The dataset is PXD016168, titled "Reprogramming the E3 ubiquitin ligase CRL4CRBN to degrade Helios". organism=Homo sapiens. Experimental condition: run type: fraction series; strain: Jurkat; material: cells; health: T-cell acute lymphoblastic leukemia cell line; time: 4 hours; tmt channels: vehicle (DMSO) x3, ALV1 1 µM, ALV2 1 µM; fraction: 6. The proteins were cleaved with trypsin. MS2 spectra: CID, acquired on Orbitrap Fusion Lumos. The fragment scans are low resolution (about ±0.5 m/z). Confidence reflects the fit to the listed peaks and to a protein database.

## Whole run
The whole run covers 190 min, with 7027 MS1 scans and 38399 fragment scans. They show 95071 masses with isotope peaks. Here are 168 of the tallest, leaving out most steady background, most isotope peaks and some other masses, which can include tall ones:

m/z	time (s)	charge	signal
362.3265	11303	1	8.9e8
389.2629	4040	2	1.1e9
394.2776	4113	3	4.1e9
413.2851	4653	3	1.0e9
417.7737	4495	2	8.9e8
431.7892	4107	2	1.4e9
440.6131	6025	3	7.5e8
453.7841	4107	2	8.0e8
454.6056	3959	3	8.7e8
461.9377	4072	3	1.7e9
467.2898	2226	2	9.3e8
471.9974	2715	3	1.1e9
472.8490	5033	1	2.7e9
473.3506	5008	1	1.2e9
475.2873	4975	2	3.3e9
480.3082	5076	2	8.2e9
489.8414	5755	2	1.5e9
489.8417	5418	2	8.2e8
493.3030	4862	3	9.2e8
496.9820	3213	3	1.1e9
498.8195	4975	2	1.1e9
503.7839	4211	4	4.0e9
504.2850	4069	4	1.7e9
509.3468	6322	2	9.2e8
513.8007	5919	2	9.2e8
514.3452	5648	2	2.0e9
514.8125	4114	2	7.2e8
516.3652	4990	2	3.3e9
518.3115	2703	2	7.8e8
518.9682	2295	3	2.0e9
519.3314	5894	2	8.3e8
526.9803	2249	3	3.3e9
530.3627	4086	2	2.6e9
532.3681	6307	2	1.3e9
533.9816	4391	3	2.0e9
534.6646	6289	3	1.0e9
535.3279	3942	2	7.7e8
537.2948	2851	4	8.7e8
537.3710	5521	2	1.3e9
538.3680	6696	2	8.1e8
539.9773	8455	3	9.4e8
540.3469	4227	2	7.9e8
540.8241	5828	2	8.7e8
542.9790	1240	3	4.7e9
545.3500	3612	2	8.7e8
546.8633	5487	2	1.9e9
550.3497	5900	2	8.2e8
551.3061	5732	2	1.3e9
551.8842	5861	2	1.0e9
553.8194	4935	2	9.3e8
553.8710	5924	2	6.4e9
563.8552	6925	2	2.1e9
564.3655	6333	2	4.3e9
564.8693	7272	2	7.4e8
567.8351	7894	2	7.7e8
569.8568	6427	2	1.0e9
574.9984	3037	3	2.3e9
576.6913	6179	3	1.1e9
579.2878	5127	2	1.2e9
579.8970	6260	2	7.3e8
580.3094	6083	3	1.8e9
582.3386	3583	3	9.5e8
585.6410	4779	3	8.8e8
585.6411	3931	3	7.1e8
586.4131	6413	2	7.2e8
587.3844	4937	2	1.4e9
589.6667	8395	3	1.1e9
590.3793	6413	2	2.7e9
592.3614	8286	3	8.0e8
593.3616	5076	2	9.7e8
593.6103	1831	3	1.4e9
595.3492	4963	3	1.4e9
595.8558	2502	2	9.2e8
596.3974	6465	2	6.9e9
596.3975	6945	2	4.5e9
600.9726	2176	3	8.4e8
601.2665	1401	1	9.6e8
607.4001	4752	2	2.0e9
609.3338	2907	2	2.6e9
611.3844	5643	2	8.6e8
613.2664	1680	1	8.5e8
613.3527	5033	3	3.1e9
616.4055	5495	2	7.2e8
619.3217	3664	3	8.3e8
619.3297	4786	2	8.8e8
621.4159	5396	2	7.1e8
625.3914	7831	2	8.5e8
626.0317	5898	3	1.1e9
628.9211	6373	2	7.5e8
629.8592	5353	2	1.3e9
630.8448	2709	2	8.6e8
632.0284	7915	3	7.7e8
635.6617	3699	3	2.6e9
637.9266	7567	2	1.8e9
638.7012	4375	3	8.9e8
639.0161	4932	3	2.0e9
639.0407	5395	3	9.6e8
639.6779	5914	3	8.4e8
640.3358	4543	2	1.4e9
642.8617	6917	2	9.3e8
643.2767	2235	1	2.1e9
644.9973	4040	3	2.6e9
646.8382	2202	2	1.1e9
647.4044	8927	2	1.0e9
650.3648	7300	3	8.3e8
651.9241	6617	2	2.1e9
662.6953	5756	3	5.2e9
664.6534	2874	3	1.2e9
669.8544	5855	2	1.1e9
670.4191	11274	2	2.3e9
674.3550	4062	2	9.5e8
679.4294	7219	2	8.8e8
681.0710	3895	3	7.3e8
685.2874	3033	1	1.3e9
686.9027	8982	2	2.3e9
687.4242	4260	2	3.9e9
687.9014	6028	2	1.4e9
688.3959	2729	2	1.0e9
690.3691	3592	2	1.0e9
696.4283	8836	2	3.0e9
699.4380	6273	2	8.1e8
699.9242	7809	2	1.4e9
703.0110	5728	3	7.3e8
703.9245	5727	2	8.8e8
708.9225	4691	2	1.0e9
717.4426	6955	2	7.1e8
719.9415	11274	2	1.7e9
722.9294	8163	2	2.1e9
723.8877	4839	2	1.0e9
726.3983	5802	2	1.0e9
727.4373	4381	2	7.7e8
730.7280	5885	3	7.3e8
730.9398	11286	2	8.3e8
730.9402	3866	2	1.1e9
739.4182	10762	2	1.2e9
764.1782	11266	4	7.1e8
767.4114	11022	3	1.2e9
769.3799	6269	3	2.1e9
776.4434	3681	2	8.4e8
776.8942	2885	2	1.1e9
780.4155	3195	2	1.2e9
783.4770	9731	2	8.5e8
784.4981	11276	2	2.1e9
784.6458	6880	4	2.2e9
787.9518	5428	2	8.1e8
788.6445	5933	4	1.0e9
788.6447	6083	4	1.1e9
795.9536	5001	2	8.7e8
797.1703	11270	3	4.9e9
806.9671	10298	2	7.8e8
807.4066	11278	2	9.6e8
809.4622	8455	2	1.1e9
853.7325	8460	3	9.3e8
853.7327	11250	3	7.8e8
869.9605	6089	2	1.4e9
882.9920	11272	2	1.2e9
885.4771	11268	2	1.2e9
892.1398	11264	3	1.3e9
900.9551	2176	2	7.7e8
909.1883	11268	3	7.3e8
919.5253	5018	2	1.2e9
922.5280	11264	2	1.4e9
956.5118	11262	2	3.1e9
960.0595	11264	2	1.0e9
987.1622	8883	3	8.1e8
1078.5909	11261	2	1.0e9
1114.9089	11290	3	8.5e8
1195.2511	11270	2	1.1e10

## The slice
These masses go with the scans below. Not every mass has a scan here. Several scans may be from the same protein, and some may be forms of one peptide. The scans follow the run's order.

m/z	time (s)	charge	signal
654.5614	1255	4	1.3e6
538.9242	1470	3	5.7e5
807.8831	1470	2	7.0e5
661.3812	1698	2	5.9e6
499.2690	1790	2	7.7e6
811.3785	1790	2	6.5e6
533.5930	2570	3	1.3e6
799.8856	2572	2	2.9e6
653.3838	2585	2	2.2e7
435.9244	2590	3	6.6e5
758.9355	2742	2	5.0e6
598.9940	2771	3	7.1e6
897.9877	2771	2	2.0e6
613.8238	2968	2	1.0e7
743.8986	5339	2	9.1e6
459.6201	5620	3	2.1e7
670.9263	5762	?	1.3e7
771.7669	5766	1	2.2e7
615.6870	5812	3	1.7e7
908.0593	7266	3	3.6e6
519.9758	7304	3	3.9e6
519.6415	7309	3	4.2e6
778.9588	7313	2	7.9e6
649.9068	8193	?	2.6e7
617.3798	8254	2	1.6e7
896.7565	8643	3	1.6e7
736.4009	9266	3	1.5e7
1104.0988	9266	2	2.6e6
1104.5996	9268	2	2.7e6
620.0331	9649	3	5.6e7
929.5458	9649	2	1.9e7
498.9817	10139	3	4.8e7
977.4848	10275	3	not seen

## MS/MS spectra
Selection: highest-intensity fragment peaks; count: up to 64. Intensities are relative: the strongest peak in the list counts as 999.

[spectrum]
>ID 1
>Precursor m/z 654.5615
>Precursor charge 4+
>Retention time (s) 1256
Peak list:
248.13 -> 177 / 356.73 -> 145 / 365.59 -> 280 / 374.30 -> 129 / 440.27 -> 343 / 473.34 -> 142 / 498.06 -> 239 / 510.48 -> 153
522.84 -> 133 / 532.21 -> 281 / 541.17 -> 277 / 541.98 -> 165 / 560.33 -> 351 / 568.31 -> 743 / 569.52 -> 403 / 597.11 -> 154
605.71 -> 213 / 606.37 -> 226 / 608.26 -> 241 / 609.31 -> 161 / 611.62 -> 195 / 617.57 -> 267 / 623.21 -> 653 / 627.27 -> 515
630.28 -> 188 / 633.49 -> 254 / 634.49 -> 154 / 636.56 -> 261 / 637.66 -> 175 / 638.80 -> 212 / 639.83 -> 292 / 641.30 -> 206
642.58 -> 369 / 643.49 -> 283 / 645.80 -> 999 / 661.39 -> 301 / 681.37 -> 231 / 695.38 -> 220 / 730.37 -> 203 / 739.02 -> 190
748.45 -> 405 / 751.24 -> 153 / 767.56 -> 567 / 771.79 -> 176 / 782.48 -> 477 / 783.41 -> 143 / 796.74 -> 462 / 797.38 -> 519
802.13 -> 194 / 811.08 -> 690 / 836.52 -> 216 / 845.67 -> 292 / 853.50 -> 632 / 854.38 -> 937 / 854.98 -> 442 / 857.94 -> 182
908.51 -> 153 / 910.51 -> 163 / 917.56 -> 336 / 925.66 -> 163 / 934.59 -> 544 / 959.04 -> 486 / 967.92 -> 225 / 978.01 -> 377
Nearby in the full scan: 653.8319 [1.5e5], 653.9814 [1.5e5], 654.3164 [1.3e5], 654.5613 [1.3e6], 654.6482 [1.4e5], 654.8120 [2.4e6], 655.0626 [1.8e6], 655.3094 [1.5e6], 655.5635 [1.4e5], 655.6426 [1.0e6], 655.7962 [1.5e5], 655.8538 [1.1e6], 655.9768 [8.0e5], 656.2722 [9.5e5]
Peak identities:
440.27: y3 +HQR
568.31: y4 +Q
681.37: y5 +I
782.48: y6 +T
910.51: y7 +Q
627.27: y10++ +DNI
695.38: y11++ +H
739.02: y12++ +S
767.56: y13++ +G
811.08: y14++ +S
854.38: y15++ +S
934.59: y16++ +C[Carbamidomethyl]
978.01: y17++ +S
374.30: b2 +[TMT6plex]-GS
560.33: b3 +W
661.39: b4 +T
748.45: b5 +S
796.74: b13++
853.50: b14++ +I
917.56: b15++ +Q
967.92: b16++ +T
908.51: b6 or b15-H2O++
783.41: y6 isotope
Proposed peptide: [TMT6plex]-GSWTSC[Carbamidomethyl]SSGSHDNIQTIQHQR
Certainty: 0.99

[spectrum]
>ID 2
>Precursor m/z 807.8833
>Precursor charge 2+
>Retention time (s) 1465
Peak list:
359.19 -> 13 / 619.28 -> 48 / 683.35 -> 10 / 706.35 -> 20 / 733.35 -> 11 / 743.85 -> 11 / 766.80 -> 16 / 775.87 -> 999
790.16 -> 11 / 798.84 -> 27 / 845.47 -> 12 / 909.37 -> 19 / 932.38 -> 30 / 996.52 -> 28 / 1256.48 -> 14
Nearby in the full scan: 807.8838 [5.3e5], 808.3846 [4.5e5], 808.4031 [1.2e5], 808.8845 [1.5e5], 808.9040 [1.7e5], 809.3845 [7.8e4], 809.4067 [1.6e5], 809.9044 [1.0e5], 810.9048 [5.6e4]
Peak identities:
683.35: y3 +C[Carbamidomethyl]M[Oxidation]K[TMT6plex]
909.37: y5 +PE
996.52: y6 +S
619.28: b3 +[TMT6plex]-EME
706.35: b4 +S
932.38: b6 +PE
798.84: parent-H2O++
Proposed peptide: [TMT6plex]-EMESPEC[Carbamidomethyl]M[Oxidation]K[TMT6plex]
Certainty: 0.90

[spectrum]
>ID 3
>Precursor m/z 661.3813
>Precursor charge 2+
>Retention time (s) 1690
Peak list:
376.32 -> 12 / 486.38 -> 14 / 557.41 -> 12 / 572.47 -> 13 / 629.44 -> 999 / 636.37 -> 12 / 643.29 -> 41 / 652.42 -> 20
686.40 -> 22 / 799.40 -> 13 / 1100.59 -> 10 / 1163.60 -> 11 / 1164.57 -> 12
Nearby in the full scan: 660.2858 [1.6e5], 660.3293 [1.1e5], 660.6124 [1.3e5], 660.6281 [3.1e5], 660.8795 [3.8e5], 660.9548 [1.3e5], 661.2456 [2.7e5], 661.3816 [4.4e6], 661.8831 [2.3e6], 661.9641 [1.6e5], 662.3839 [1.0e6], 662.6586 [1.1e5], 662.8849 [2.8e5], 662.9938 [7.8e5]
Peak identities:
376.32: y1 +K[TMT6plex]
636.37: y3 +LM[Oxidation]
486.38: b3 +[TMT6plex]-GAQ
557.41: b4 +A
686.40: b5 +E
799.40: b6 +L
652.42: parent-H2O++
Proposed peptide: [TMT6plex]-GAQAELM[Oxidation]K[TMT6plex]
Certainty: 0.80
Also possible: [TMT6plex]-AQQELM[Oxidation]K[TMT6plex] (0.05)
Another sequence also explains some of the peaks.

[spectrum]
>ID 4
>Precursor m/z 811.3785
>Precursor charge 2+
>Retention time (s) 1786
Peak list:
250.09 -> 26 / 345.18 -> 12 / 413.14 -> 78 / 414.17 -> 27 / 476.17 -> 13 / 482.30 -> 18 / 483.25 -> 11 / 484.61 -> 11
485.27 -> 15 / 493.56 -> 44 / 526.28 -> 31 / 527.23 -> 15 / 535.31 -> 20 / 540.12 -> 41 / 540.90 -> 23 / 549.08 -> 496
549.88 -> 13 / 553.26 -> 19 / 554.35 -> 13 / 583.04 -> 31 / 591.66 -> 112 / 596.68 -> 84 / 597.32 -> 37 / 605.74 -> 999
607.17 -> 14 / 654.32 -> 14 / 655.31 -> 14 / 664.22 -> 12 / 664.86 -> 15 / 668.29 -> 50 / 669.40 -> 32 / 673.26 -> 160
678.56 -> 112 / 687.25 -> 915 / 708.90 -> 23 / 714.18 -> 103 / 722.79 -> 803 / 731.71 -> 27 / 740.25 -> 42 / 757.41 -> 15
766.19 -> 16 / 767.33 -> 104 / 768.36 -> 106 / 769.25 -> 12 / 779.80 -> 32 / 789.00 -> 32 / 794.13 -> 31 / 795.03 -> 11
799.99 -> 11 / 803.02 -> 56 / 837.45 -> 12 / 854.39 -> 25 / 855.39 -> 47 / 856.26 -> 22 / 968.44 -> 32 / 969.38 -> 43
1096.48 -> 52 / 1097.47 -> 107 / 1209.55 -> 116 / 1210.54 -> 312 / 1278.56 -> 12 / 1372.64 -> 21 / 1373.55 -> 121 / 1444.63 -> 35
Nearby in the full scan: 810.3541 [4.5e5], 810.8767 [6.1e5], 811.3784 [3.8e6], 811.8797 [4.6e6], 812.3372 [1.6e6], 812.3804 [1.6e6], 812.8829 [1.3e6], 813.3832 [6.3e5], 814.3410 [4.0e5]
Peak identities:
250.09: y2 +AC[Carbamidomethyl]
413.14: y3 +Y
526.28: y4 +L
768.36: y6 +NQ
855.39: y7 +S
345.18: b1 +[TMT6plex]-D
553.26: b3 +HA
668.29: b4 +D
767.33: b5 +V
854.39: b6 +S
968.44: b7 +N
1096.48: b8 +Q
549.08: b8++
1209.55: b9 +L
605.74: b9++
1372.64: b10 +Y
687.25: b10++
722.79: b11++ +A
414.17: y3 isotope
769.25: y6 isotope
856.26: y7 isotope
Proposed peptide: [TMT6plex]-DHADVSNQLYAC[Carbamidomethyl]
Certainty: 0.99

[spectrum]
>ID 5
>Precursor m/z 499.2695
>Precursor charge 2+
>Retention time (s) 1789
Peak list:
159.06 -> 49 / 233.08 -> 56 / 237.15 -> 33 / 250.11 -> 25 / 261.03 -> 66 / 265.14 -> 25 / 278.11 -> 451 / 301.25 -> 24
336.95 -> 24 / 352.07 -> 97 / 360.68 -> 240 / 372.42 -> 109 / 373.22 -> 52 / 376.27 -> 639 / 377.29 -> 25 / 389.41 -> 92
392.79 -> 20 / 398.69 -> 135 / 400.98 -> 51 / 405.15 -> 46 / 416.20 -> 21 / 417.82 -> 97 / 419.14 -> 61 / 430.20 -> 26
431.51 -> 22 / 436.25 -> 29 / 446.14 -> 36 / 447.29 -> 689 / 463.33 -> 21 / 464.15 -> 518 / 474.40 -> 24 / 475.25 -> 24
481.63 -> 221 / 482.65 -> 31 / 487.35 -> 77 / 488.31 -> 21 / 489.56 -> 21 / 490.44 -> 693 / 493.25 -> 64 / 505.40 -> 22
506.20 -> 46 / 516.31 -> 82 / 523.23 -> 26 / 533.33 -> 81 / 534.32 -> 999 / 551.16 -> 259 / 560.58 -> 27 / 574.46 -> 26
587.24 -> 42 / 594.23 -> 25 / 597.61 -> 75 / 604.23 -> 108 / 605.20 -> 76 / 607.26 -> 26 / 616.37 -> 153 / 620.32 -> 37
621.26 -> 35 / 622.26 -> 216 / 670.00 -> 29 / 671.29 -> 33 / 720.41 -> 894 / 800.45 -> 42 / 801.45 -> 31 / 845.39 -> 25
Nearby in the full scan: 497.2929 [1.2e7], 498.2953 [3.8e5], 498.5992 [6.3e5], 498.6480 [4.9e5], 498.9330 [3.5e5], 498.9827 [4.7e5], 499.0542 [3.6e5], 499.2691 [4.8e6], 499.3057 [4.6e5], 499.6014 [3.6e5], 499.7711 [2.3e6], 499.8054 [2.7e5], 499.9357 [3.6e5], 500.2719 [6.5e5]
Peak identities: nothing assigned
Proposed peptide: no confident match

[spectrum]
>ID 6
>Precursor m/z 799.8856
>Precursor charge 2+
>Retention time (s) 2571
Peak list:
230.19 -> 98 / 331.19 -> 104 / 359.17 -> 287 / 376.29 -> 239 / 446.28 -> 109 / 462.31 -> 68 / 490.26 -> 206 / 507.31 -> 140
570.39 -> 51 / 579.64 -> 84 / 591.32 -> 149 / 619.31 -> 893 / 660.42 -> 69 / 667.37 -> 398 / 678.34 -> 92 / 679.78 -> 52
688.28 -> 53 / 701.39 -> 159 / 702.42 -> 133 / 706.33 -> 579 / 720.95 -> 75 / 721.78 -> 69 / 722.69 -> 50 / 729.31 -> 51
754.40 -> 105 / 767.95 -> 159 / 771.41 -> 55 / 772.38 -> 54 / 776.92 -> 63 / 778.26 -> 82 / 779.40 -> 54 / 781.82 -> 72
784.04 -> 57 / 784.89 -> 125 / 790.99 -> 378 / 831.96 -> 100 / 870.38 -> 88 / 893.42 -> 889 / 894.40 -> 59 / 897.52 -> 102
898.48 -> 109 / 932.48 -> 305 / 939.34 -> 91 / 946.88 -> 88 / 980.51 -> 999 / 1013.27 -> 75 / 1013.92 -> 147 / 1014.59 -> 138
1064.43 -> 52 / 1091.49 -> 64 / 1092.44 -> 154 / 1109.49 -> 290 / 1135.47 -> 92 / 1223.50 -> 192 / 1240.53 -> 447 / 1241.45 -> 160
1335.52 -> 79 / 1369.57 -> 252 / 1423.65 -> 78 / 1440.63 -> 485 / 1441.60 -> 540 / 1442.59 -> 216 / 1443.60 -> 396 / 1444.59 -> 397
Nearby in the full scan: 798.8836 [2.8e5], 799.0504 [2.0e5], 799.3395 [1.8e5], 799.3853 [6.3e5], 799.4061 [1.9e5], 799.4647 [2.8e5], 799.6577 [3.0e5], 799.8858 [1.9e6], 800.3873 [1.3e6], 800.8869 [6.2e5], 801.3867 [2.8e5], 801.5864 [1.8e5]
Relative to scan 2, the neutral mass is about 16.00 Da lighter. Shared peaks include that scan's b3, b4 and b6. Shifted by that mass: scan 2's y3 to 667.37, y5 to 893.42, y6 to 980.51.
Peak identities:
376.29: y1 +K[TMT6plex]
507.31: y2 +M
667.37: y3 +C[Carbamidomethyl]
893.42: y5 +PE
980.51: y6 +S
1109.49: y7 +E
1240.53: y8 +M
359.17: b1 +[TMT6plex]-E
490.26: b2 +M
619.31: b3 +E
706.33: b4 +S
932.48: b6 +PE
1092.44: b7 +C[Carbamidomethyl]
1223.50: b8 +M
1091.49: y7-H2O
688.28: b4-H2O
331.19: a1
462.31: a2
591.32: a3
678.34: a4
1064.43: a7
790.99: parent-H2O++
894.40: y5 isotope
1241.45: y8 isotope
Proposed peptide: [TMT6plex]-EMESPEC[Carbamidomethyl]MK[TMT6plex]
Certainty: 0.99

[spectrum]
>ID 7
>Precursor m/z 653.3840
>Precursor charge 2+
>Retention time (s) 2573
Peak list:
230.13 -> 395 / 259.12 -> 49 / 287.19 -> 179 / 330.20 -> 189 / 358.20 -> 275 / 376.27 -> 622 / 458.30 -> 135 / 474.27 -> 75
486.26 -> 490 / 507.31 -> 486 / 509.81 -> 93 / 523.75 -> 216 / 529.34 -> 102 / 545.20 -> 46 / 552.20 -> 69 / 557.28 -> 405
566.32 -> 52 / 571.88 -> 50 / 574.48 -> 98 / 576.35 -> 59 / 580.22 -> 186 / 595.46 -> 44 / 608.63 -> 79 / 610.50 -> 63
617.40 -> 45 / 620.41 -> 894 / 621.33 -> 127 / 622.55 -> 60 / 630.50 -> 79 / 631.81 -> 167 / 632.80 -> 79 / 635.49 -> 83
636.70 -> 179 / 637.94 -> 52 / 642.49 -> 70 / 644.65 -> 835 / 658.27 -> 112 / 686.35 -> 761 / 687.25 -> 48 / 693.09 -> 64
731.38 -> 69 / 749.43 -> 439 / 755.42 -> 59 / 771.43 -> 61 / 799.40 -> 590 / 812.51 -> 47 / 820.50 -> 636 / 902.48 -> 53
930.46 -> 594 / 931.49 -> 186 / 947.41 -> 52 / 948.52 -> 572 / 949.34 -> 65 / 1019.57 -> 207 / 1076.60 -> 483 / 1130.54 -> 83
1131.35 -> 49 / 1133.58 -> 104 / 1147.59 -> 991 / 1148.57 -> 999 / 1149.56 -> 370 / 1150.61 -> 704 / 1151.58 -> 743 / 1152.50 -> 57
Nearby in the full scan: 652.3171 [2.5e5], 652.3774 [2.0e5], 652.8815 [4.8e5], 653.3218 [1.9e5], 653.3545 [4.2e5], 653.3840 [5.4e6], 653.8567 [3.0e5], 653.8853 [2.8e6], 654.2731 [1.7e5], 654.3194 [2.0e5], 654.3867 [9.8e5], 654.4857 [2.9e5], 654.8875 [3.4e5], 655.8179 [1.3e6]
Peak identities:
376.27: y1 +K[TMT6plex]
507.31: y2 +M
620.41: y3 +L
749.43: y4 +E
820.50: y5 +A
948.52: y6 +Q
1019.57: y7 +A
287.19: b1 +[TMT6plex]-G
358.20: b2 +A
486.26: b3 +Q
557.28: b4 +A
686.35: b5 +E
799.40: b6 +L
930.46: b7 +M
731.38: y4-H2O
259.12: a1
330.20: a2
458.30: a3
529.34: a4
771.43: a6
902.48: a7
644.65: parent-H2O++
621.33: y3 isotope
687.25: b5 isotope
949.34: y6 isotope
Proposed peptide: [TMT6plex]-GAQAELMK[TMT6plex]
Certainty: 0.99

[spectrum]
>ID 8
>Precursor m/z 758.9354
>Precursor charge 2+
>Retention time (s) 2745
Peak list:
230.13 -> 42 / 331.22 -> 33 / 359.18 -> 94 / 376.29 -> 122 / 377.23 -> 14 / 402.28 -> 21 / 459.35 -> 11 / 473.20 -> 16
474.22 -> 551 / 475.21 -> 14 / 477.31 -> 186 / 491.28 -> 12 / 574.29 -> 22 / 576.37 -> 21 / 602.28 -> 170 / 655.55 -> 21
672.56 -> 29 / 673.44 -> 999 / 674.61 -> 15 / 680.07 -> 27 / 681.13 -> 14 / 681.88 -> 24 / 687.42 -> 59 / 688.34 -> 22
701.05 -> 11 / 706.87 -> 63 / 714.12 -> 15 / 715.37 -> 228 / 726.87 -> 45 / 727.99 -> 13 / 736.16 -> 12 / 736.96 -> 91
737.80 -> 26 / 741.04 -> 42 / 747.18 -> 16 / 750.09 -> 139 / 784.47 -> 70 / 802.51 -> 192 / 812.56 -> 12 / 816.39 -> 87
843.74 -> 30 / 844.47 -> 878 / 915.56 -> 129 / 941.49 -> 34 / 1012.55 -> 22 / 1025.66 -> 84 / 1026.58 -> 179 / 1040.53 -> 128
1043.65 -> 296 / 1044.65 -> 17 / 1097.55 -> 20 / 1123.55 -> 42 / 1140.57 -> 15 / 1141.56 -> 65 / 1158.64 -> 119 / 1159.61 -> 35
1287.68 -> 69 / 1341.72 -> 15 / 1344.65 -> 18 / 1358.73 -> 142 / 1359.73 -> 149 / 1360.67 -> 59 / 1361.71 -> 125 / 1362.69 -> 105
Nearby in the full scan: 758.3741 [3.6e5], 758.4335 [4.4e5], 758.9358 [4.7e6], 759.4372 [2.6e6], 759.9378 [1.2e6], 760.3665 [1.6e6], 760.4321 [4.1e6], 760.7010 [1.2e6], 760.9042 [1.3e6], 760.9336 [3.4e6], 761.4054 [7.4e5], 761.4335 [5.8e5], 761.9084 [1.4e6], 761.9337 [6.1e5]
Peak identities:
376.29: y1 +K[TMT6plex]
477.31: y2 +T
576.37: y3 +V
673.44: y4 +P
802.51: y5 +E
915.56: y6 +L
1043.65: y7 +Q
1158.64: y8 +D
359.18: b1 +[TMT6plex]-E
474.22: b2 +D
602.28: b3 +Q
715.37: b4 +L
844.47: b5 +E
941.49: b6 +P
1040.53: b7 +V
1141.56: b8 +T
655.55: y4-H2O
784.47: y5-H2O
1025.66: y7-H2O
1026.58: y7-NH3
1123.55: b8-H2O
331.22: a1
574.29: a3
687.42: a4
816.39: a5
1012.55: a7
750.09: parent-H2O++
377.23: y1 isotope
475.21: b2 isotope
674.61: y4 isotope
1044.65: y7 isotope
1159.61: y8 isotope
Proposed peptide: [TMT6plex]-EDQLEPVTK[TMT6plex]
Certainty: 0.99

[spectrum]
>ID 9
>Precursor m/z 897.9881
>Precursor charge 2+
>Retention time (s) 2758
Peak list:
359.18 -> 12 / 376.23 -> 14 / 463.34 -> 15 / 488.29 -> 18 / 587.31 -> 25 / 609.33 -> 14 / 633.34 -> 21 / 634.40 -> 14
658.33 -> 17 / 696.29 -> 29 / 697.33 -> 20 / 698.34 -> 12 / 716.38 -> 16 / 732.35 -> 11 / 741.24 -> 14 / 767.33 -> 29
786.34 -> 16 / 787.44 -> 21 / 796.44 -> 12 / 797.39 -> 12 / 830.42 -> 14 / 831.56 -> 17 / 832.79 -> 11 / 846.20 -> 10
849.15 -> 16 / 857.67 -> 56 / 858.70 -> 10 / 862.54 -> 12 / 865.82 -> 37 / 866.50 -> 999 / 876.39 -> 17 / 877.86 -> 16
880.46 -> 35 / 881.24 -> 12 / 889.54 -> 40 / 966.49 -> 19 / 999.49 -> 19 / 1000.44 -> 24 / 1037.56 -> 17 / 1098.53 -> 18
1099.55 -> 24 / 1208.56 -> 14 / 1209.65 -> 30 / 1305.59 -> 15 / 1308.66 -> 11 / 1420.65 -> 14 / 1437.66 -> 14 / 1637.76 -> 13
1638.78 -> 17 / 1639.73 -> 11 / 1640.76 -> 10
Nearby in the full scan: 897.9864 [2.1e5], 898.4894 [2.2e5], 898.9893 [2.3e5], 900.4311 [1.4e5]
Peak identities:
376.23: y1 +K[TMT6plex]
796.44: y5
587.31: b3 +[TMT6plex]-EEV
999.49: b7
1098.53: b8 +V
Proposed peptide: [TMT6plex]-EEVAQNVVSM[Oxidation]SK[TMT6plex]
Certainty: 0.90

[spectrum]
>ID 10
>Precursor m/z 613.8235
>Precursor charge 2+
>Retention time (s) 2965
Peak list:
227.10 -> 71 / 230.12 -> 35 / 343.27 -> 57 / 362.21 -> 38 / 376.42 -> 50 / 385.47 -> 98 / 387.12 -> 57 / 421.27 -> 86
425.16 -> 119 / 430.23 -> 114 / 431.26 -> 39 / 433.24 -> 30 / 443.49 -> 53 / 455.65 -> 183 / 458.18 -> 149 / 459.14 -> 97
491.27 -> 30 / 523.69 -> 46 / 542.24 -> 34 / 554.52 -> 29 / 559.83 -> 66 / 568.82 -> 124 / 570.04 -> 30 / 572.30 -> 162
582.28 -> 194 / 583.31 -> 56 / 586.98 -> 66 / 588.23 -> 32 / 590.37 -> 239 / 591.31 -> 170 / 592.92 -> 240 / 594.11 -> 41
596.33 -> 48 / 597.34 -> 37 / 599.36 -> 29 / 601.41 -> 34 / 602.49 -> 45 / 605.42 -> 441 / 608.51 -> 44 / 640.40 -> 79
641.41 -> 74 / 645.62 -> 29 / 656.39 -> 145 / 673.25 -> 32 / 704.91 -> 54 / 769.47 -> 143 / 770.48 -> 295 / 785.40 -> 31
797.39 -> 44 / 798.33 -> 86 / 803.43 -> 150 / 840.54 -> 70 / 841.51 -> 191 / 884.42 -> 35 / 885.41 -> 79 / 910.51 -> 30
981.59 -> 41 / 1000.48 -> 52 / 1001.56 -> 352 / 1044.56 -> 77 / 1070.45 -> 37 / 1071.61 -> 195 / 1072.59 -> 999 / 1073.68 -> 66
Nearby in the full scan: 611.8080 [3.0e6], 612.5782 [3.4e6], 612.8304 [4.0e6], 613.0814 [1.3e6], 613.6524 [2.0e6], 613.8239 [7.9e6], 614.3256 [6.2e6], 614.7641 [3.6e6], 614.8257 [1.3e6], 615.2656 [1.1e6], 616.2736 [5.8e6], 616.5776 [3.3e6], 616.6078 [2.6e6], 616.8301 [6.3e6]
Peak identities:
227.10: y2 +AH
387.12: y3 +C[Carbamidomethyl]
458.18: y4 +A
797.39: y7 +PLE
884.42: y8 +S
343.27: b1 +[TMT6plex]-L
430.23: b2 +S
640.40: b4 +PL
769.47: b5 +E
840.54: b6 +A
1000.48: b7 +C[Carbamidomethyl]
1071.61: b8 +A
431.26: b2 isotope
Proposed peptide: [TMT6plex]-LSPLEAC[Carbamidomethyl]AH
Certainty: 0.99

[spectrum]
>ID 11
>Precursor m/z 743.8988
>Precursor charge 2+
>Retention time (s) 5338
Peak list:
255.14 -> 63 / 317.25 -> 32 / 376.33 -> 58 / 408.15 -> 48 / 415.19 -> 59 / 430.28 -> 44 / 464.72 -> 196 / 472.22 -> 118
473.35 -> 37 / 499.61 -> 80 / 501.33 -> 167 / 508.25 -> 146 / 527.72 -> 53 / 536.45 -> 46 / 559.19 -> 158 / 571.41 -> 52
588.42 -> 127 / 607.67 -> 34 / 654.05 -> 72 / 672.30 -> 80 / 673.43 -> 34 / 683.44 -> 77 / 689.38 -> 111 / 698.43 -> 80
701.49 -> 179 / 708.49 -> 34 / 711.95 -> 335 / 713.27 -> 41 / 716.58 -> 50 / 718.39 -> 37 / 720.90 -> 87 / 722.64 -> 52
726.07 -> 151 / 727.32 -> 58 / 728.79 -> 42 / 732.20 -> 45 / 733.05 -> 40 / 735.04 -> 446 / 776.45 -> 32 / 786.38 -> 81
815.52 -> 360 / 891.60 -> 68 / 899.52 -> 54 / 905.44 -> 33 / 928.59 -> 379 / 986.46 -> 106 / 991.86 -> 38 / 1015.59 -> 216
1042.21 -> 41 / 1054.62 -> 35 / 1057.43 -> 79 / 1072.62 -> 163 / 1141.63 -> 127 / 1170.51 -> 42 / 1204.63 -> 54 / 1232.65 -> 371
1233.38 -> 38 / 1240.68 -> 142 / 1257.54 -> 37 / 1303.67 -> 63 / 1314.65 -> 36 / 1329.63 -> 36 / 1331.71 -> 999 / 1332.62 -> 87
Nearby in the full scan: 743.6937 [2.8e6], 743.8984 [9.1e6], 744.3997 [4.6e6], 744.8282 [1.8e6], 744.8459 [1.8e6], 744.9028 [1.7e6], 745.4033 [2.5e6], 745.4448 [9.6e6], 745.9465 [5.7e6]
Peak identities:
255.14: y2 +VH
415.19: y3 +C[Carbamidomethyl]
472.22: y4 +G
559.19: y5 +S
672.30: y6 +L
786.38: y7 +N
899.52: y8 +L
986.46: y9 +S
1057.43: y10 +A
1170.51: y11 +L
317.25: b1 +[TMT6plex]-S
430.28: b2 +L
501.33: b3 +A
588.42: b4 +S
701.49: b5 +L
815.52: b6 +N
928.59: b7 +L
1015.59: b8 +S
1072.62: b9 +G
1232.65: b10 +C[Carbamidomethyl]
1331.71: b11 +V
683.44: b5-H2O
1054.62: b9-H2O
1314.65: b11-NH3
1204.63: a10
735.04: parent-H2O++
1332.62: b11 isotope
Proposed peptide: [TMT6plex]-SLASLNLSGC[Carbamidomethyl]VH
Certainty: 0.99

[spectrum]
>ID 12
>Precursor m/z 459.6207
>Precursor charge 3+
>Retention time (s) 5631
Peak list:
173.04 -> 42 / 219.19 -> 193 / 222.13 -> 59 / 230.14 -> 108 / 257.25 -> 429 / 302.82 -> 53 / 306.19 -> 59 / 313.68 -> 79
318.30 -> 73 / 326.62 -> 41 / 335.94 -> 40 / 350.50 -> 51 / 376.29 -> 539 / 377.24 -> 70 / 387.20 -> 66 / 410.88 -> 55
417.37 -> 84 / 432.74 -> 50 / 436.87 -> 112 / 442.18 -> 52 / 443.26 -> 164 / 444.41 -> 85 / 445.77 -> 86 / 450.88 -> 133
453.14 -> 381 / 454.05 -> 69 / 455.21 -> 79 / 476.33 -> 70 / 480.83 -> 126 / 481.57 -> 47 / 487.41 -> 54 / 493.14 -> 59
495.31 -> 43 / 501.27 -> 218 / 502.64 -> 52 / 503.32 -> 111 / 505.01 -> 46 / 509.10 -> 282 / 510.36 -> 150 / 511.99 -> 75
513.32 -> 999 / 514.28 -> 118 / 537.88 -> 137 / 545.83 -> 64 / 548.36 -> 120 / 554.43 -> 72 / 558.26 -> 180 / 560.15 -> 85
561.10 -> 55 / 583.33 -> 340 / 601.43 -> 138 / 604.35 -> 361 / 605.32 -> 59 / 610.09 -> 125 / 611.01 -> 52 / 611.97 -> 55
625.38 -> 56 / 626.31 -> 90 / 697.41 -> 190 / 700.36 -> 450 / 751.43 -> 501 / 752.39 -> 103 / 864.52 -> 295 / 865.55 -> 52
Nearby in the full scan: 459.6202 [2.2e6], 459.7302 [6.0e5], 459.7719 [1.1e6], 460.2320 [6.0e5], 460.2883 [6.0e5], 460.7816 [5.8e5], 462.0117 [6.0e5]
Peak identities:
376.29: y1 +K[TMT6plex]
513.32: y2 +H
257.25: y2++
626.31: y3 +I
313.68: y3++
387.20: y4++ +F
476.33: b2 +[TMT6plex]-FV
604.35: b3 +Q
751.43: b4 +F
864.52: b5 +I
432.74: b5++
495.31: y2-H2O
501.27: b6++ or y6++
514.28: y2 isotope
605.32: b3 isotope
752.39: b4 isotope
865.55: b5 isotope
Proposed peptide: [TMT6plex]-FVQFIHK[TMT6plex]
Certainty: 0.99

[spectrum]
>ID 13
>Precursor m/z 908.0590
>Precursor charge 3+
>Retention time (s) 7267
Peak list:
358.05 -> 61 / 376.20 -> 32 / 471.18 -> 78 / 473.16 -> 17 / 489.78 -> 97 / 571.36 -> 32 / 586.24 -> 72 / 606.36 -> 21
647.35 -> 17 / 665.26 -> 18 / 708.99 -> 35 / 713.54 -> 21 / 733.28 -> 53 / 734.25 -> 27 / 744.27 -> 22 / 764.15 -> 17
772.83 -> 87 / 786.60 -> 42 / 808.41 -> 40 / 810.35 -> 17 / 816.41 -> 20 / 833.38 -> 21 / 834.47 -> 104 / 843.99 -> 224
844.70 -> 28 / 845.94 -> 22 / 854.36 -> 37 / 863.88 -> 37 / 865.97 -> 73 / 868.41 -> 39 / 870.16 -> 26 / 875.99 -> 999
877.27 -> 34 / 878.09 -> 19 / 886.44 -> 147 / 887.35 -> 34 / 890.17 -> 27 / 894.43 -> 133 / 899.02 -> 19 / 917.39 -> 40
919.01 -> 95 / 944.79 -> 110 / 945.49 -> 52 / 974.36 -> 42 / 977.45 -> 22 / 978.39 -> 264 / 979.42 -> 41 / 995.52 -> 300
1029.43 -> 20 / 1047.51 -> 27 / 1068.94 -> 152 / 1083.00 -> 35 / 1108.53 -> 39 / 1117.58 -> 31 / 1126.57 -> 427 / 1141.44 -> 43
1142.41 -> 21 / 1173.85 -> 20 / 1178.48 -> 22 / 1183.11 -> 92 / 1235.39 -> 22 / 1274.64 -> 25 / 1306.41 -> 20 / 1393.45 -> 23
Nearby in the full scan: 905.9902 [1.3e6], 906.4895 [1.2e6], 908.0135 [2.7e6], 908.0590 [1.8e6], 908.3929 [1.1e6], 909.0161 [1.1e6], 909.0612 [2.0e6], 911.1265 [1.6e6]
Peak identities:
606.36: y5
978.39: y8 +PM[Oxidation]Q
489.78: y8++
1141.44: y9 +Y
571.36: y9++
708.99: y12++ +SST
744.27: y13++ +A
772.83: y14++ +G
808.41: y15++ +A
865.97: y16++ +D
894.43: y17++ +G
944.79: y18++ +T
995.52: y19++ +T
1068.94: y20++ +F
1126.57: y21++ +D
1183.11: y22++ +I
358.05: b3 +[Acetyl]-ADE
471.18: b4 +I
586.24: b5 +D
733.28: b6 +F
834.47: b7 +T
1178.48: b11
1235.39: b12 +G
1306.41: b13 +A
1393.45: b14 +S
1274.64: b24++
917.39: b8-H2O
974.36: b9-H2O
863.88: b17-H2O++
979.42: y8 isotope
1142.41: y9 isotope
Proposed peptide: [Acetyl]-ADEIDFTTGDAGASSTYPM[Oxidation]QC[Carbamidomethyl]SALR
Certainty: 0.99

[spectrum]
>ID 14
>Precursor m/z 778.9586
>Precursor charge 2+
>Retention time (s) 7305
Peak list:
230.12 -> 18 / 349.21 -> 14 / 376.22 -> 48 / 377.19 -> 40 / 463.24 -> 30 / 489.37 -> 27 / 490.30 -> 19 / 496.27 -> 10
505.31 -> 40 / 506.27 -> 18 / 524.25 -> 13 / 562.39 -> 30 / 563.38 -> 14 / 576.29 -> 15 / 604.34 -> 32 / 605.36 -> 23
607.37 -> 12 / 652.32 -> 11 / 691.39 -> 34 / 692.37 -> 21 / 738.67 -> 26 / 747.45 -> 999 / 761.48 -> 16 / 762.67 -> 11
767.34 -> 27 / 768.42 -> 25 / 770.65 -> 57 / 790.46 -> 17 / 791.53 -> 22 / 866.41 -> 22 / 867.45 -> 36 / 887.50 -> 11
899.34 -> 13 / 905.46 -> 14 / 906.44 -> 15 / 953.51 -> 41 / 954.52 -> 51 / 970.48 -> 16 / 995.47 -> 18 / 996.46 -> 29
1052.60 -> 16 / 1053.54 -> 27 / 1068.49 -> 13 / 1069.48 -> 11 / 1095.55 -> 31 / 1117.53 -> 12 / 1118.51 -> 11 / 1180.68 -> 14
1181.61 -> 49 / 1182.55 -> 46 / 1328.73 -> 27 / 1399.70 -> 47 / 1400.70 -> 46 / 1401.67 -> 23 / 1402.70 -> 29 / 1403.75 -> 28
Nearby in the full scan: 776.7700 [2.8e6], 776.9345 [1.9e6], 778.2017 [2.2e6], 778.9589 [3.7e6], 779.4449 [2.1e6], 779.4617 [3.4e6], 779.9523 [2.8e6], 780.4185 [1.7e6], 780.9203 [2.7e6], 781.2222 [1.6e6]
Peak identities:
376.22: y1 +K[TMT6plex]
463.24: y2 +S
562.39: y3 +V
691.39: y4 +E
953.51: y6 +YV
377.19: b1 +[TMT6plex]-F
505.31: b2 +Q
604.34: b3 +V
767.34: b4 +Y
866.41: b5 +V
995.47: b6 +E
1181.61: b8 +VS
349.21: a1
506.27: b2 isotope
563.38: y3 isotope
1182.55: b8 isotope
Proposed peptide: [TMT6plex]-FQVYVEVSK[TMT6plex]
Certainty: 0.99

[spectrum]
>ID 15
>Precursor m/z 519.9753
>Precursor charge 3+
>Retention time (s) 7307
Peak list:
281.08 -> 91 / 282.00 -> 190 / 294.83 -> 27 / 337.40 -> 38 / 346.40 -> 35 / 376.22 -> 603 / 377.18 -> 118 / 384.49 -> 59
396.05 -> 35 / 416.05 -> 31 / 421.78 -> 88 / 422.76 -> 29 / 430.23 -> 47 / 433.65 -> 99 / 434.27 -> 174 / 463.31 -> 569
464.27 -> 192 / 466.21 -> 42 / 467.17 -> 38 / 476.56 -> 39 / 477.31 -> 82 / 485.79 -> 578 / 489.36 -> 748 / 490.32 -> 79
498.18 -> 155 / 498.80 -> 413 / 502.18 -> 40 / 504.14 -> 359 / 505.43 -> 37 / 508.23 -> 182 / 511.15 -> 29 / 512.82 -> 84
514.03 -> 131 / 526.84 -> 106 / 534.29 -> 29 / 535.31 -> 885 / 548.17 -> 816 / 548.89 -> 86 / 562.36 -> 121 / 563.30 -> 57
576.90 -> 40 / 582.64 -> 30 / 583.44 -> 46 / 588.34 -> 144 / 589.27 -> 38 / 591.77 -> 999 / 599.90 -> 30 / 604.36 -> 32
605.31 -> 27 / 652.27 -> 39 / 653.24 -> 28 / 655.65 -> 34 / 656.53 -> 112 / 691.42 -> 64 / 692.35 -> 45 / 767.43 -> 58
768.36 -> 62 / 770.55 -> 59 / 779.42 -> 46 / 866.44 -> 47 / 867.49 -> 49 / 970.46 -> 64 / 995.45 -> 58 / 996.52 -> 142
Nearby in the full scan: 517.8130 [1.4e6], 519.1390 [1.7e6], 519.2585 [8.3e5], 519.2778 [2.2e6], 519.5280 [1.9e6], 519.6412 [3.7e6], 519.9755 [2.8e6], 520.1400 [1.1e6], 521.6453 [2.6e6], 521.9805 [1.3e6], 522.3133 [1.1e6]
Peak identities:
376.22: y1 +K[TMT6plex]
463.31: y2 +S
562.36: y3 +V
282.00: y3++
691.42: y4 +E
346.40: y4++
526.84: y7++ +VYV
505.43: b2 +[TMT6plex]-FQ
604.36: b3 +V
767.43: b4 +Y
866.44: b5 +V
433.65: b5++
995.45: b6 +E
498.18: b6++
548.17: b7++ +V
591.77: b8++ +S
489.36: b6-H2O++
477.31: y6++ or a2
514.03: parent-H2O+++
464.27: y2 isotope
563.30: y3 isotope
Proposed peptide: [TMT6plex]-FQVYVEVSK[TMT6plex] as its M+1 isotope
Certainty: 0.99

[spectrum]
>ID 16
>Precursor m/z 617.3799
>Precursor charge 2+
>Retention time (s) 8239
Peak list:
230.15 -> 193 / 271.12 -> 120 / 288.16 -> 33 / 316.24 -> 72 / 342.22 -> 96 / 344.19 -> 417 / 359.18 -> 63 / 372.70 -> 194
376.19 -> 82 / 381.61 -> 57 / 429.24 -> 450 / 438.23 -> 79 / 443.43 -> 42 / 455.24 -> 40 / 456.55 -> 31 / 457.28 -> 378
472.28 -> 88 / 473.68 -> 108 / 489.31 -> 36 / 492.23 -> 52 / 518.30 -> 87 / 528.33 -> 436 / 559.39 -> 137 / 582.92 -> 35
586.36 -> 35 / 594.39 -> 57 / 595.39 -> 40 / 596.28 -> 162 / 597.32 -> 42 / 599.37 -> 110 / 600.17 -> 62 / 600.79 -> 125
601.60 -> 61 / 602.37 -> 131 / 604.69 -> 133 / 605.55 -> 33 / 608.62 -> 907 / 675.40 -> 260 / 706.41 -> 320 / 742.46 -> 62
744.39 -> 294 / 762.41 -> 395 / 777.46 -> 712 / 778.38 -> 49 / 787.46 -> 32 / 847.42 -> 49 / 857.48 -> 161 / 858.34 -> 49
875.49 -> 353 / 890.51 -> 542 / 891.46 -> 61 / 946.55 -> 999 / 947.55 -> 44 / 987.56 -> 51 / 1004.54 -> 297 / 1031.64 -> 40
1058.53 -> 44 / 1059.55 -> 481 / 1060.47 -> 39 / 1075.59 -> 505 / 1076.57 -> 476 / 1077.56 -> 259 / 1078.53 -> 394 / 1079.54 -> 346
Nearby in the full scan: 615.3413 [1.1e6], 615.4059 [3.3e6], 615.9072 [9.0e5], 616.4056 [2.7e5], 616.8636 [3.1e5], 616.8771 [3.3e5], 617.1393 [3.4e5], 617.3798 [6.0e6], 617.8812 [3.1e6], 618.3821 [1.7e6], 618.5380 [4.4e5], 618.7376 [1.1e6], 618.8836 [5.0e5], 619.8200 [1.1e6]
Peak identities:
288.16: y2 +LR
359.18: y3 +A
472.28: y4 +L
559.39: y5 +S
706.41: y6 +F
777.46: y7 +A
890.51: y8 +L
344.19: b1 +[TMT6plex]-N
457.28: b2 +L
528.33: b3 +A
675.40: b4 +F
762.41: b5 +S
875.49: b6 +L
946.55: b7 +A
1059.55: b8 +L
342.22: y3-NH3
455.24: y4-NH3
744.39: b5-H2O
857.48: b6-H2O
316.24: a1
429.24: a2
1031.64: a8
271.12: y2-NH3 or y5-H2O++
608.62: parent-H2O++
778.38: y7 isotope
858.34: b6-H2O isotope
891.46: y8 isotope
947.55: b7 isotope
1060.47: b8 isotope
Proposed peptide: [TMT6plex]-NLAFSLALR
Certainty: 0.99

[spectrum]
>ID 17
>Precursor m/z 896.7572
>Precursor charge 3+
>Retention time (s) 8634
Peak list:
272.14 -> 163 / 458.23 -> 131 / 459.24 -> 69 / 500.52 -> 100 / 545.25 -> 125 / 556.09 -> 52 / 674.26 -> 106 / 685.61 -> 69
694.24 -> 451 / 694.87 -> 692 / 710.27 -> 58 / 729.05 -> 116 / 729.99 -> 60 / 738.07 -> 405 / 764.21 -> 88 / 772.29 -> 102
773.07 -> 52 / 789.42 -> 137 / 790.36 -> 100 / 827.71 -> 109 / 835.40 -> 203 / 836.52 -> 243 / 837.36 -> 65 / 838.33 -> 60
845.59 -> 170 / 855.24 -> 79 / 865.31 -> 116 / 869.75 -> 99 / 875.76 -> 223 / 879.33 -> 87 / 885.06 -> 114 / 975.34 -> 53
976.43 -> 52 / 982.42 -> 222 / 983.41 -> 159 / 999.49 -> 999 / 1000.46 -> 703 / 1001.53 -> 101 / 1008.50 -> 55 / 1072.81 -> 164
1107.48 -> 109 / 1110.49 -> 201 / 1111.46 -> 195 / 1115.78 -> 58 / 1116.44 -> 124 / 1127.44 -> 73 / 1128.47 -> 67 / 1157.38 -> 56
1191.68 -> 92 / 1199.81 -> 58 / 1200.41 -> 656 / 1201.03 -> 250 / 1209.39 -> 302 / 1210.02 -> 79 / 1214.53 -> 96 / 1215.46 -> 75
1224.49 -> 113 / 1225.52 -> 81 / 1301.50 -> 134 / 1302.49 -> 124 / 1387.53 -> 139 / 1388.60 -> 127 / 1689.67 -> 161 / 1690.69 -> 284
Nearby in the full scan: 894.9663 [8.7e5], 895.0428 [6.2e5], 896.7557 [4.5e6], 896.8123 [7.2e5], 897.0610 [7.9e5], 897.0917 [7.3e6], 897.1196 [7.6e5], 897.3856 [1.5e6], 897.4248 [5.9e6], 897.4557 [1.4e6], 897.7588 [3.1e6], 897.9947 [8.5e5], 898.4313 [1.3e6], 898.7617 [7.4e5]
Peak identities:
272.14: y2 +PR
458.23: y3 +W
545.25: y4 +S
674.26: y5 +E
789.42: y6 +D
999.49: y8 +PL
1127.44: y9 +Q
1214.53: y10 +S
1301.50: y11 +S
764.21: b5
835.40: b6 +A
982.42: b7 +F
1110.49: b9 +GA
1224.49: b10 +N
1387.53: b11 +Y
694.24: b11++
738.07: b12++ +S
845.59: b14++ +SQ
1072.81: b18++
1116.44: b19++ +S
1209.39: b20++ +W
729.05: b12-H2O++
836.52: b14-H2O++
885.06: b15-H2O++
772.29: y6-NH3 or b13-H2O++
1107.48: b19-H2O++ or b19-NH3++
1689.67: b14 or y15-NH3
983.41: b7 isotope
1000.46: y8 isotope
1215.46: y10 isotope
1225.52: b10 isotope
1302.49: y11 isotope
1388.60: b11 isotope
Proposed peptide: [TMT6plex]-QFDGSAFGANYSSQPLDESWPR
Certainty: 0.99

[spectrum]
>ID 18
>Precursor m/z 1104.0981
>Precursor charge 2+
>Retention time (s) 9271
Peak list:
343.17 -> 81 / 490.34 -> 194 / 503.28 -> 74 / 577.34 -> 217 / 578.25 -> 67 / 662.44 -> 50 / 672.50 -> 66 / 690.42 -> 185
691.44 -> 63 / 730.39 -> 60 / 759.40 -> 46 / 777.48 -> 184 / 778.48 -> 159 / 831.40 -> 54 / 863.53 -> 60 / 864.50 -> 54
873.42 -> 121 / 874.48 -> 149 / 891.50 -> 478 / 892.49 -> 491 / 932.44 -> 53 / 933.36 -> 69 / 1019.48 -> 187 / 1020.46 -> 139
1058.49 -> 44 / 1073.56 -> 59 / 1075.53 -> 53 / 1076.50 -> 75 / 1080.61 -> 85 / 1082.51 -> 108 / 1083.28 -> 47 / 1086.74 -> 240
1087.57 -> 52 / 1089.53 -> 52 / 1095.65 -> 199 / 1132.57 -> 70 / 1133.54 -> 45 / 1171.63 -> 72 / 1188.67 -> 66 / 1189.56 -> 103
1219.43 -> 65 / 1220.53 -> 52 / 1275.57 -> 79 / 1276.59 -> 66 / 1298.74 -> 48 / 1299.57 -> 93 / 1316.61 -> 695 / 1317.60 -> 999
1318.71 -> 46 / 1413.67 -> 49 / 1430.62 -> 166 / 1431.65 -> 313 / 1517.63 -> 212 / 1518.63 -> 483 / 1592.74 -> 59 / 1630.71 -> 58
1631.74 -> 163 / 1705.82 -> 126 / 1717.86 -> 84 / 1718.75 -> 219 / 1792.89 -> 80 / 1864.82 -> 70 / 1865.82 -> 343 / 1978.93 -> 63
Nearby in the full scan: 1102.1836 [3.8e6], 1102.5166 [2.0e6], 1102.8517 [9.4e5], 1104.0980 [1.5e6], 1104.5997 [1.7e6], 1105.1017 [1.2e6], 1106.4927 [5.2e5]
Peak identities:
503.28: y5
730.39: y7 +NL
831.40: y8 +T
932.44: y9 +T
1019.48: y10 +S
1132.57: y11 +L
1316.61: y13 +PS
1430.62: y14 +N
1517.63: y15 +S
1630.71: y16 +L
1717.86: y17 +S
1864.82: y18 +F
343.17: b1 +[TMT6plex]-L
490.34: b2 +F
577.34: b3 +S
690.42: b4 +L
777.48: b5 +S
891.50: b6 +N
1075.53: b8 +PS
1188.67: b9 +L
1275.57: b10 +S
1298.74: y13-H2O
1299.57: y13-NH3
1413.67: y14-NH3
672.50: b4-H2O
873.42: b6-H2O
874.48: b6-NH3
1058.49: b8-NH3
1171.63: b9-NH3
662.44: a4
863.53: a6
578.25: b3 isotope
691.44: b4 isotope
1020.46: y10 isotope
1133.54: y11 isotope
1276.59: b10 isotope
Proposed peptide: [TMT6plex]-LFSLSNPSLSTTNLSGPSR
Certainty: 0.99

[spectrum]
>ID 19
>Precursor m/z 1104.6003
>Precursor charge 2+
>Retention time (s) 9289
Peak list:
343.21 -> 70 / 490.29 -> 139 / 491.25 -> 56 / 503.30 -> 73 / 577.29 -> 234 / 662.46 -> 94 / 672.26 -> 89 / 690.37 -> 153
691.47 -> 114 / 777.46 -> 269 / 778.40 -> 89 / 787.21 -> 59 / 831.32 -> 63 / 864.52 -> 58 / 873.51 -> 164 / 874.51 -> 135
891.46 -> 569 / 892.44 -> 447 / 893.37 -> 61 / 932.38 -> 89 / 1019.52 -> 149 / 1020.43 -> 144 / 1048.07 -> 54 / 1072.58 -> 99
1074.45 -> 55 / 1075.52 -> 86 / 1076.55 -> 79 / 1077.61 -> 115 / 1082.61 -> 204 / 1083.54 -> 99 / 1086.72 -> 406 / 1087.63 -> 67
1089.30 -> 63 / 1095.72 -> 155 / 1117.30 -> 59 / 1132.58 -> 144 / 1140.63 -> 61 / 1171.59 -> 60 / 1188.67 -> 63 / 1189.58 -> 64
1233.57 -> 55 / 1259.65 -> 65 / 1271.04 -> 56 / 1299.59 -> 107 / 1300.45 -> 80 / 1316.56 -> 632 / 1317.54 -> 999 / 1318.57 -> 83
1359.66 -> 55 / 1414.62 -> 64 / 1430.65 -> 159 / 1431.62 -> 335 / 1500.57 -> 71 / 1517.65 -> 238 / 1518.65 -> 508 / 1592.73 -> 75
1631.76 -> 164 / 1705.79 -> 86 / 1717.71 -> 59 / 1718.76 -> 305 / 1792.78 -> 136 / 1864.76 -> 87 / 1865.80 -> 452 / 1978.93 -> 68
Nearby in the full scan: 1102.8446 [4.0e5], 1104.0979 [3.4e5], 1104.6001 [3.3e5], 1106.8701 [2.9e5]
Against scan 18, the neutral mass is about 1.00 Da heavier. The peaks in common include that scan's b4, b5, y5, y8, y9, y10, y11 and y13.
Peak identities:
503.30: y5
831.32: y8 +TNL
932.38: y9 +T
1019.52: y10 +S
1132.58: y11 +L
1316.56: y13 +PS
1431.62: y14 +N[Deamidated]
1518.65: y15 +S
1631.76: y16 +L
1718.76: y17 +S
1865.80: y18 +F
343.21: b1 +[TMT6plex]-L
490.29: b2 +F
577.29: b3 +S
690.37: b4 +L
777.46: b5 +S
1076.55: b8 +N[Deamidated]PS
1189.58: b9 +L
1592.73: b13
1705.79: b14 +L
1792.78: b15 +S
1299.59: y13-NH3
1414.62: y14-NH3
1500.57: y15-H2O
672.26: b4-H2O
1171.59: b9-H2O
1259.65: b10-NH3
1359.66: b11-H2O
662.46: a4
864.52: a6
1095.72: parent-H2O++
491.25: b2 isotope
778.40: b5 isotope
1300.45: y13-NH3 isotope
Proposed peptide: [TMT6plex]-LFSLSN[Deamidated]PSLSTTNLSGPSR
Certainty: 0.80
Also possible: [TMT6plex]-LFSLSNPSLSTTNLSGPSR as its M+1 isotope (0.05)
The 1 Da shift has two readings: isotope or deamidation.

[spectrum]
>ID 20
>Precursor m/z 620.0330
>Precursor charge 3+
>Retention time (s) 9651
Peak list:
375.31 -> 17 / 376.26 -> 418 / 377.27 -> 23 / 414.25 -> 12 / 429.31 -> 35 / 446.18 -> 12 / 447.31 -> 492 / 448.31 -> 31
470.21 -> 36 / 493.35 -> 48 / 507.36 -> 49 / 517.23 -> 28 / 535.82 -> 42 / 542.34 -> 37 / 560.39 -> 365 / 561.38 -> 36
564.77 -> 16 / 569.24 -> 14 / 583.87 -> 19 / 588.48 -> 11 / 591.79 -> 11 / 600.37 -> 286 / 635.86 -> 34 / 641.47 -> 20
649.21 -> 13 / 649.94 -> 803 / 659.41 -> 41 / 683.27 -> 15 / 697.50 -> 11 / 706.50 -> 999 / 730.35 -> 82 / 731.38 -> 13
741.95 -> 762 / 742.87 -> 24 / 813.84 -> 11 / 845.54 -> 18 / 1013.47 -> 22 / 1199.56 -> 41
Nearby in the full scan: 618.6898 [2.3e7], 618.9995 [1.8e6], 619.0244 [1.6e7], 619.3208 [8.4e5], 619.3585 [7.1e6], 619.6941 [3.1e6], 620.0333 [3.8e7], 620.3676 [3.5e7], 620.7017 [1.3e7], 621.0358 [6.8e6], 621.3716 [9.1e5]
Peak identities:
376.26: y1 +K[TMT6plex]
447.31: y2 +A
560.39: y3 +L
659.41: y4 +V
845.54: y6 +GE
517.23: b3 +[TMT6plex]-STV
730.35: b5 +VN
1013.47: b7 +PW
535.82: b8++ +G
1199.56: b9 +E
600.37: b9++
649.94: b10++ +V
706.50: b11++ +L
741.95: b12++ +A
429.31: y2-H2O
542.34: y3-H2O
377.27: y1 isotope
448.31: y2 isotope
561.38: y3 isotope
731.38: b5 isotope
Proposed peptide: [TMT6plex]-STVVNPWGEVLAK[TMT6plex]
Certainty: 0.99

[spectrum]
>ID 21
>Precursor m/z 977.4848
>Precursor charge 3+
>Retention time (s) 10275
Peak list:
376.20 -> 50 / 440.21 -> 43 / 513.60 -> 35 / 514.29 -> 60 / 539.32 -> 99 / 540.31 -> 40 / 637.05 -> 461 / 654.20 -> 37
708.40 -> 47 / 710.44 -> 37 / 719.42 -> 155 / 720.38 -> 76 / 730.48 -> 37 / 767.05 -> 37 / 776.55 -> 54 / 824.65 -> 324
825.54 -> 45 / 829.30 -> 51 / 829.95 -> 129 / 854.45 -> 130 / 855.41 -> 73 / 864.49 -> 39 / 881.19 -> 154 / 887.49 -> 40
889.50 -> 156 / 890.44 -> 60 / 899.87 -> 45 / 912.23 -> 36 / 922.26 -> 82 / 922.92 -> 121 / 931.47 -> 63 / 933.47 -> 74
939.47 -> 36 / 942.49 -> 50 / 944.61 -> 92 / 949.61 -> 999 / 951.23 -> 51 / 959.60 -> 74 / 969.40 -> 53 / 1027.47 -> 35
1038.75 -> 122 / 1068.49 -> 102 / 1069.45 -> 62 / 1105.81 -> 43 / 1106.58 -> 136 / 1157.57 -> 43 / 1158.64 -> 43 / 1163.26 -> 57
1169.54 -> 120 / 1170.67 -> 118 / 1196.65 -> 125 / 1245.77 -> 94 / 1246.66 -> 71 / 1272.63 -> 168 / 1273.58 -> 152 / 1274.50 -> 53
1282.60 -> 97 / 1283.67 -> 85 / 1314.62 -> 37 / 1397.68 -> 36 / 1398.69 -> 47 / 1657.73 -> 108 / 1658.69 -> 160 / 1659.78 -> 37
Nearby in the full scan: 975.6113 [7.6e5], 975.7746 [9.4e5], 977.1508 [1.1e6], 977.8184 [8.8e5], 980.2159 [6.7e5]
Peak identities:
440.21: y4
539.32: y5 +V
654.20: y6 +D
854.45: y8 +SL
969.40: y9 +D
1068.49: y10 +V
1169.54: y11 +T
1282.60: y12 +L
1397.68: y13 +D
1657.73: y15 +PY
719.42: b4
776.55: b5 +G
889.50: b6 +L
1157.57: b8 +HM
1272.63: b9 +D
637.05: b9++
767.05: b11++ +PY
824.65: b12++ +D
881.19: b13++ +L
931.47: b14++ +T
1038.75: b16++ +VD
1245.77: b20++
922.92: b14-NH3++ or b14-H2O++
540.31: y5 isotope
720.38: b4 isotope
855.41: y8 isotope
890.44: b6 isotope
1069.45: y10 isotope
1273.58: b9 isotope
1283.67: y12 isotope
Proposed peptide: [TMT6plex]-QVFDGLHMDPYDLTVDSLDVHAGR as its M+1 isotope
Certainty: 0.98

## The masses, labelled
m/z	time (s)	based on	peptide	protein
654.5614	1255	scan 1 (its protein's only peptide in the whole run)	[TMT6plex]-GSWTSC[Carbamidomethyl]SSGSHDNIQTIQHQR	RAPGEF2 (rests on one peptide)
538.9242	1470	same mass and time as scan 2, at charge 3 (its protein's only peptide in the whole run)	[TMT6plex]-EMESPEC[Carbamidomethyl]M[Oxidation]K[TMT6plex]	TSEN2 (rests on one peptide)
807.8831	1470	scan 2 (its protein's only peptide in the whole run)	[TMT6plex]-EMESPEC[Carbamidomethyl]M[Oxidation]K[TMT6plex]	TSEN2 (rests on one peptide)
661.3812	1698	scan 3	[TMT6plex]-GAQAELM[Oxidation]K[TMT6plex] (uncertain)	CAMK4, if the peptide is right
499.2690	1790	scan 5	unlabelled	-
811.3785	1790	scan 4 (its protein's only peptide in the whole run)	[TMT6plex]-DHADVSNQLYAC[Carbamidomethyl]	ATP6V1B2 (rests on one peptide)
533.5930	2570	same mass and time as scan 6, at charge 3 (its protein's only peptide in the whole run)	[TMT6plex]-EMESPEC[Carbamidomethyl]MK[TMT6plex]	TSEN2 (rests on one peptide)
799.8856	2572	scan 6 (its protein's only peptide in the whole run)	[TMT6plex]-EMESPEC[Carbamidomethyl]MK[TMT6plex]	TSEN2 (rests on one peptide)
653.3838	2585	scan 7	[TMT6plex]-GAQAELMK[TMT6plex]	CAMK4
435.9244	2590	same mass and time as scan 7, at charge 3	[TMT6plex]-GAQAELMK[TMT6plex]	CAMK4
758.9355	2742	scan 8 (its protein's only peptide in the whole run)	[TMT6plex]-EDQLEPVTK[TMT6plex]	RAD54L2 (rests on one peptide)
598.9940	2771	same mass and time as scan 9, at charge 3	[TMT6plex]-EEVAQNVVSM[Oxidation]SK[TMT6plex]	NMI
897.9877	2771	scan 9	[TMT6plex]-EEVAQNVVSM[Oxidation]SK[TMT6plex]	NMI
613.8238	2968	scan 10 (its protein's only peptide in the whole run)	[TMT6plex]-LSPLEAC[Carbamidomethyl]AH	GSK3A (rests on one peptide)
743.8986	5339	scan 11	[TMT6plex]-SLASLNLSGC[Carbamidomethyl]VH	FBXL18
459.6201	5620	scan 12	[TMT6plex]-FVQFIHK[TMT6plex]	INTS1
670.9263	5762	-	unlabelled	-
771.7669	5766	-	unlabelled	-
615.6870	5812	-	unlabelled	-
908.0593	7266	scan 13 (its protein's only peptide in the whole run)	[Acetyl]-ADEIDFTTGDAGASSTYPM[Oxidation]QC[Carbamidomethyl]SALR	EIF5A2 (rests on one peptide)
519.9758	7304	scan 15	[TMT6plex]-FQVYVEVSK[TMT6plex] as its M+1 isotope	NMI
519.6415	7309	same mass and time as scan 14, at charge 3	[TMT6plex]-FQVYVEVSK[TMT6plex]	NMI
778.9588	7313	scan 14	[TMT6plex]-FQVYVEVSK[TMT6plex]	NMI
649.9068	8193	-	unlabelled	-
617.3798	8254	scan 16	[TMT6plex]-NLAFSLALR	INTS1
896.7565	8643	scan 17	[TMT6plex]-QFDGSAFGANYSSQPLDESWPR	CRTC3
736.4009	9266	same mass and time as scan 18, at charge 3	[TMT6plex]-LFSLSNPSLSTTNLSGPSR	CRTC3
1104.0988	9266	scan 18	[TMT6plex]-LFSLSNPSLSTTNLSGPSR	CRTC3
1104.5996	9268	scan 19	[TMT6plex]-LFSLSN[Deamidated]PSLSTTNLSGPSR (uncertain)	CRTC3
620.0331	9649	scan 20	[TMT6plex]-STVVNPWGEVLAK[TMT6plex]	NIT2
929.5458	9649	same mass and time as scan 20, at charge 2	[TMT6plex]-STVVNPWGEVLAK[TMT6plex]	NIT2
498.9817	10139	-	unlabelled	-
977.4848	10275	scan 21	[TMT6plex]-QVFDGLHMDPYDLTVDSLDVHAGR as its M+1 isotope	AMPD3

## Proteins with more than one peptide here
- Scans 9, 14 and 15: 2 peptides of N-myc-interactor (NMI, Q13287). These scans cover residues 112-123 and 148-156 of its 307 residues.
- Scans 12 and 16: 2 peptides of Integrator complex subunit 1 (INTS1, Q8N201). These scans cover residues 1959-1965 and 2101-2109 of its 2190 residues.
- Scans 17, 18 and 19: 2 peptides of CREB-regulated transcription coactivator 3 (CRTC3, Q6UUV7). These scans cover residues 117-138 and 366-384 of its 619 residues.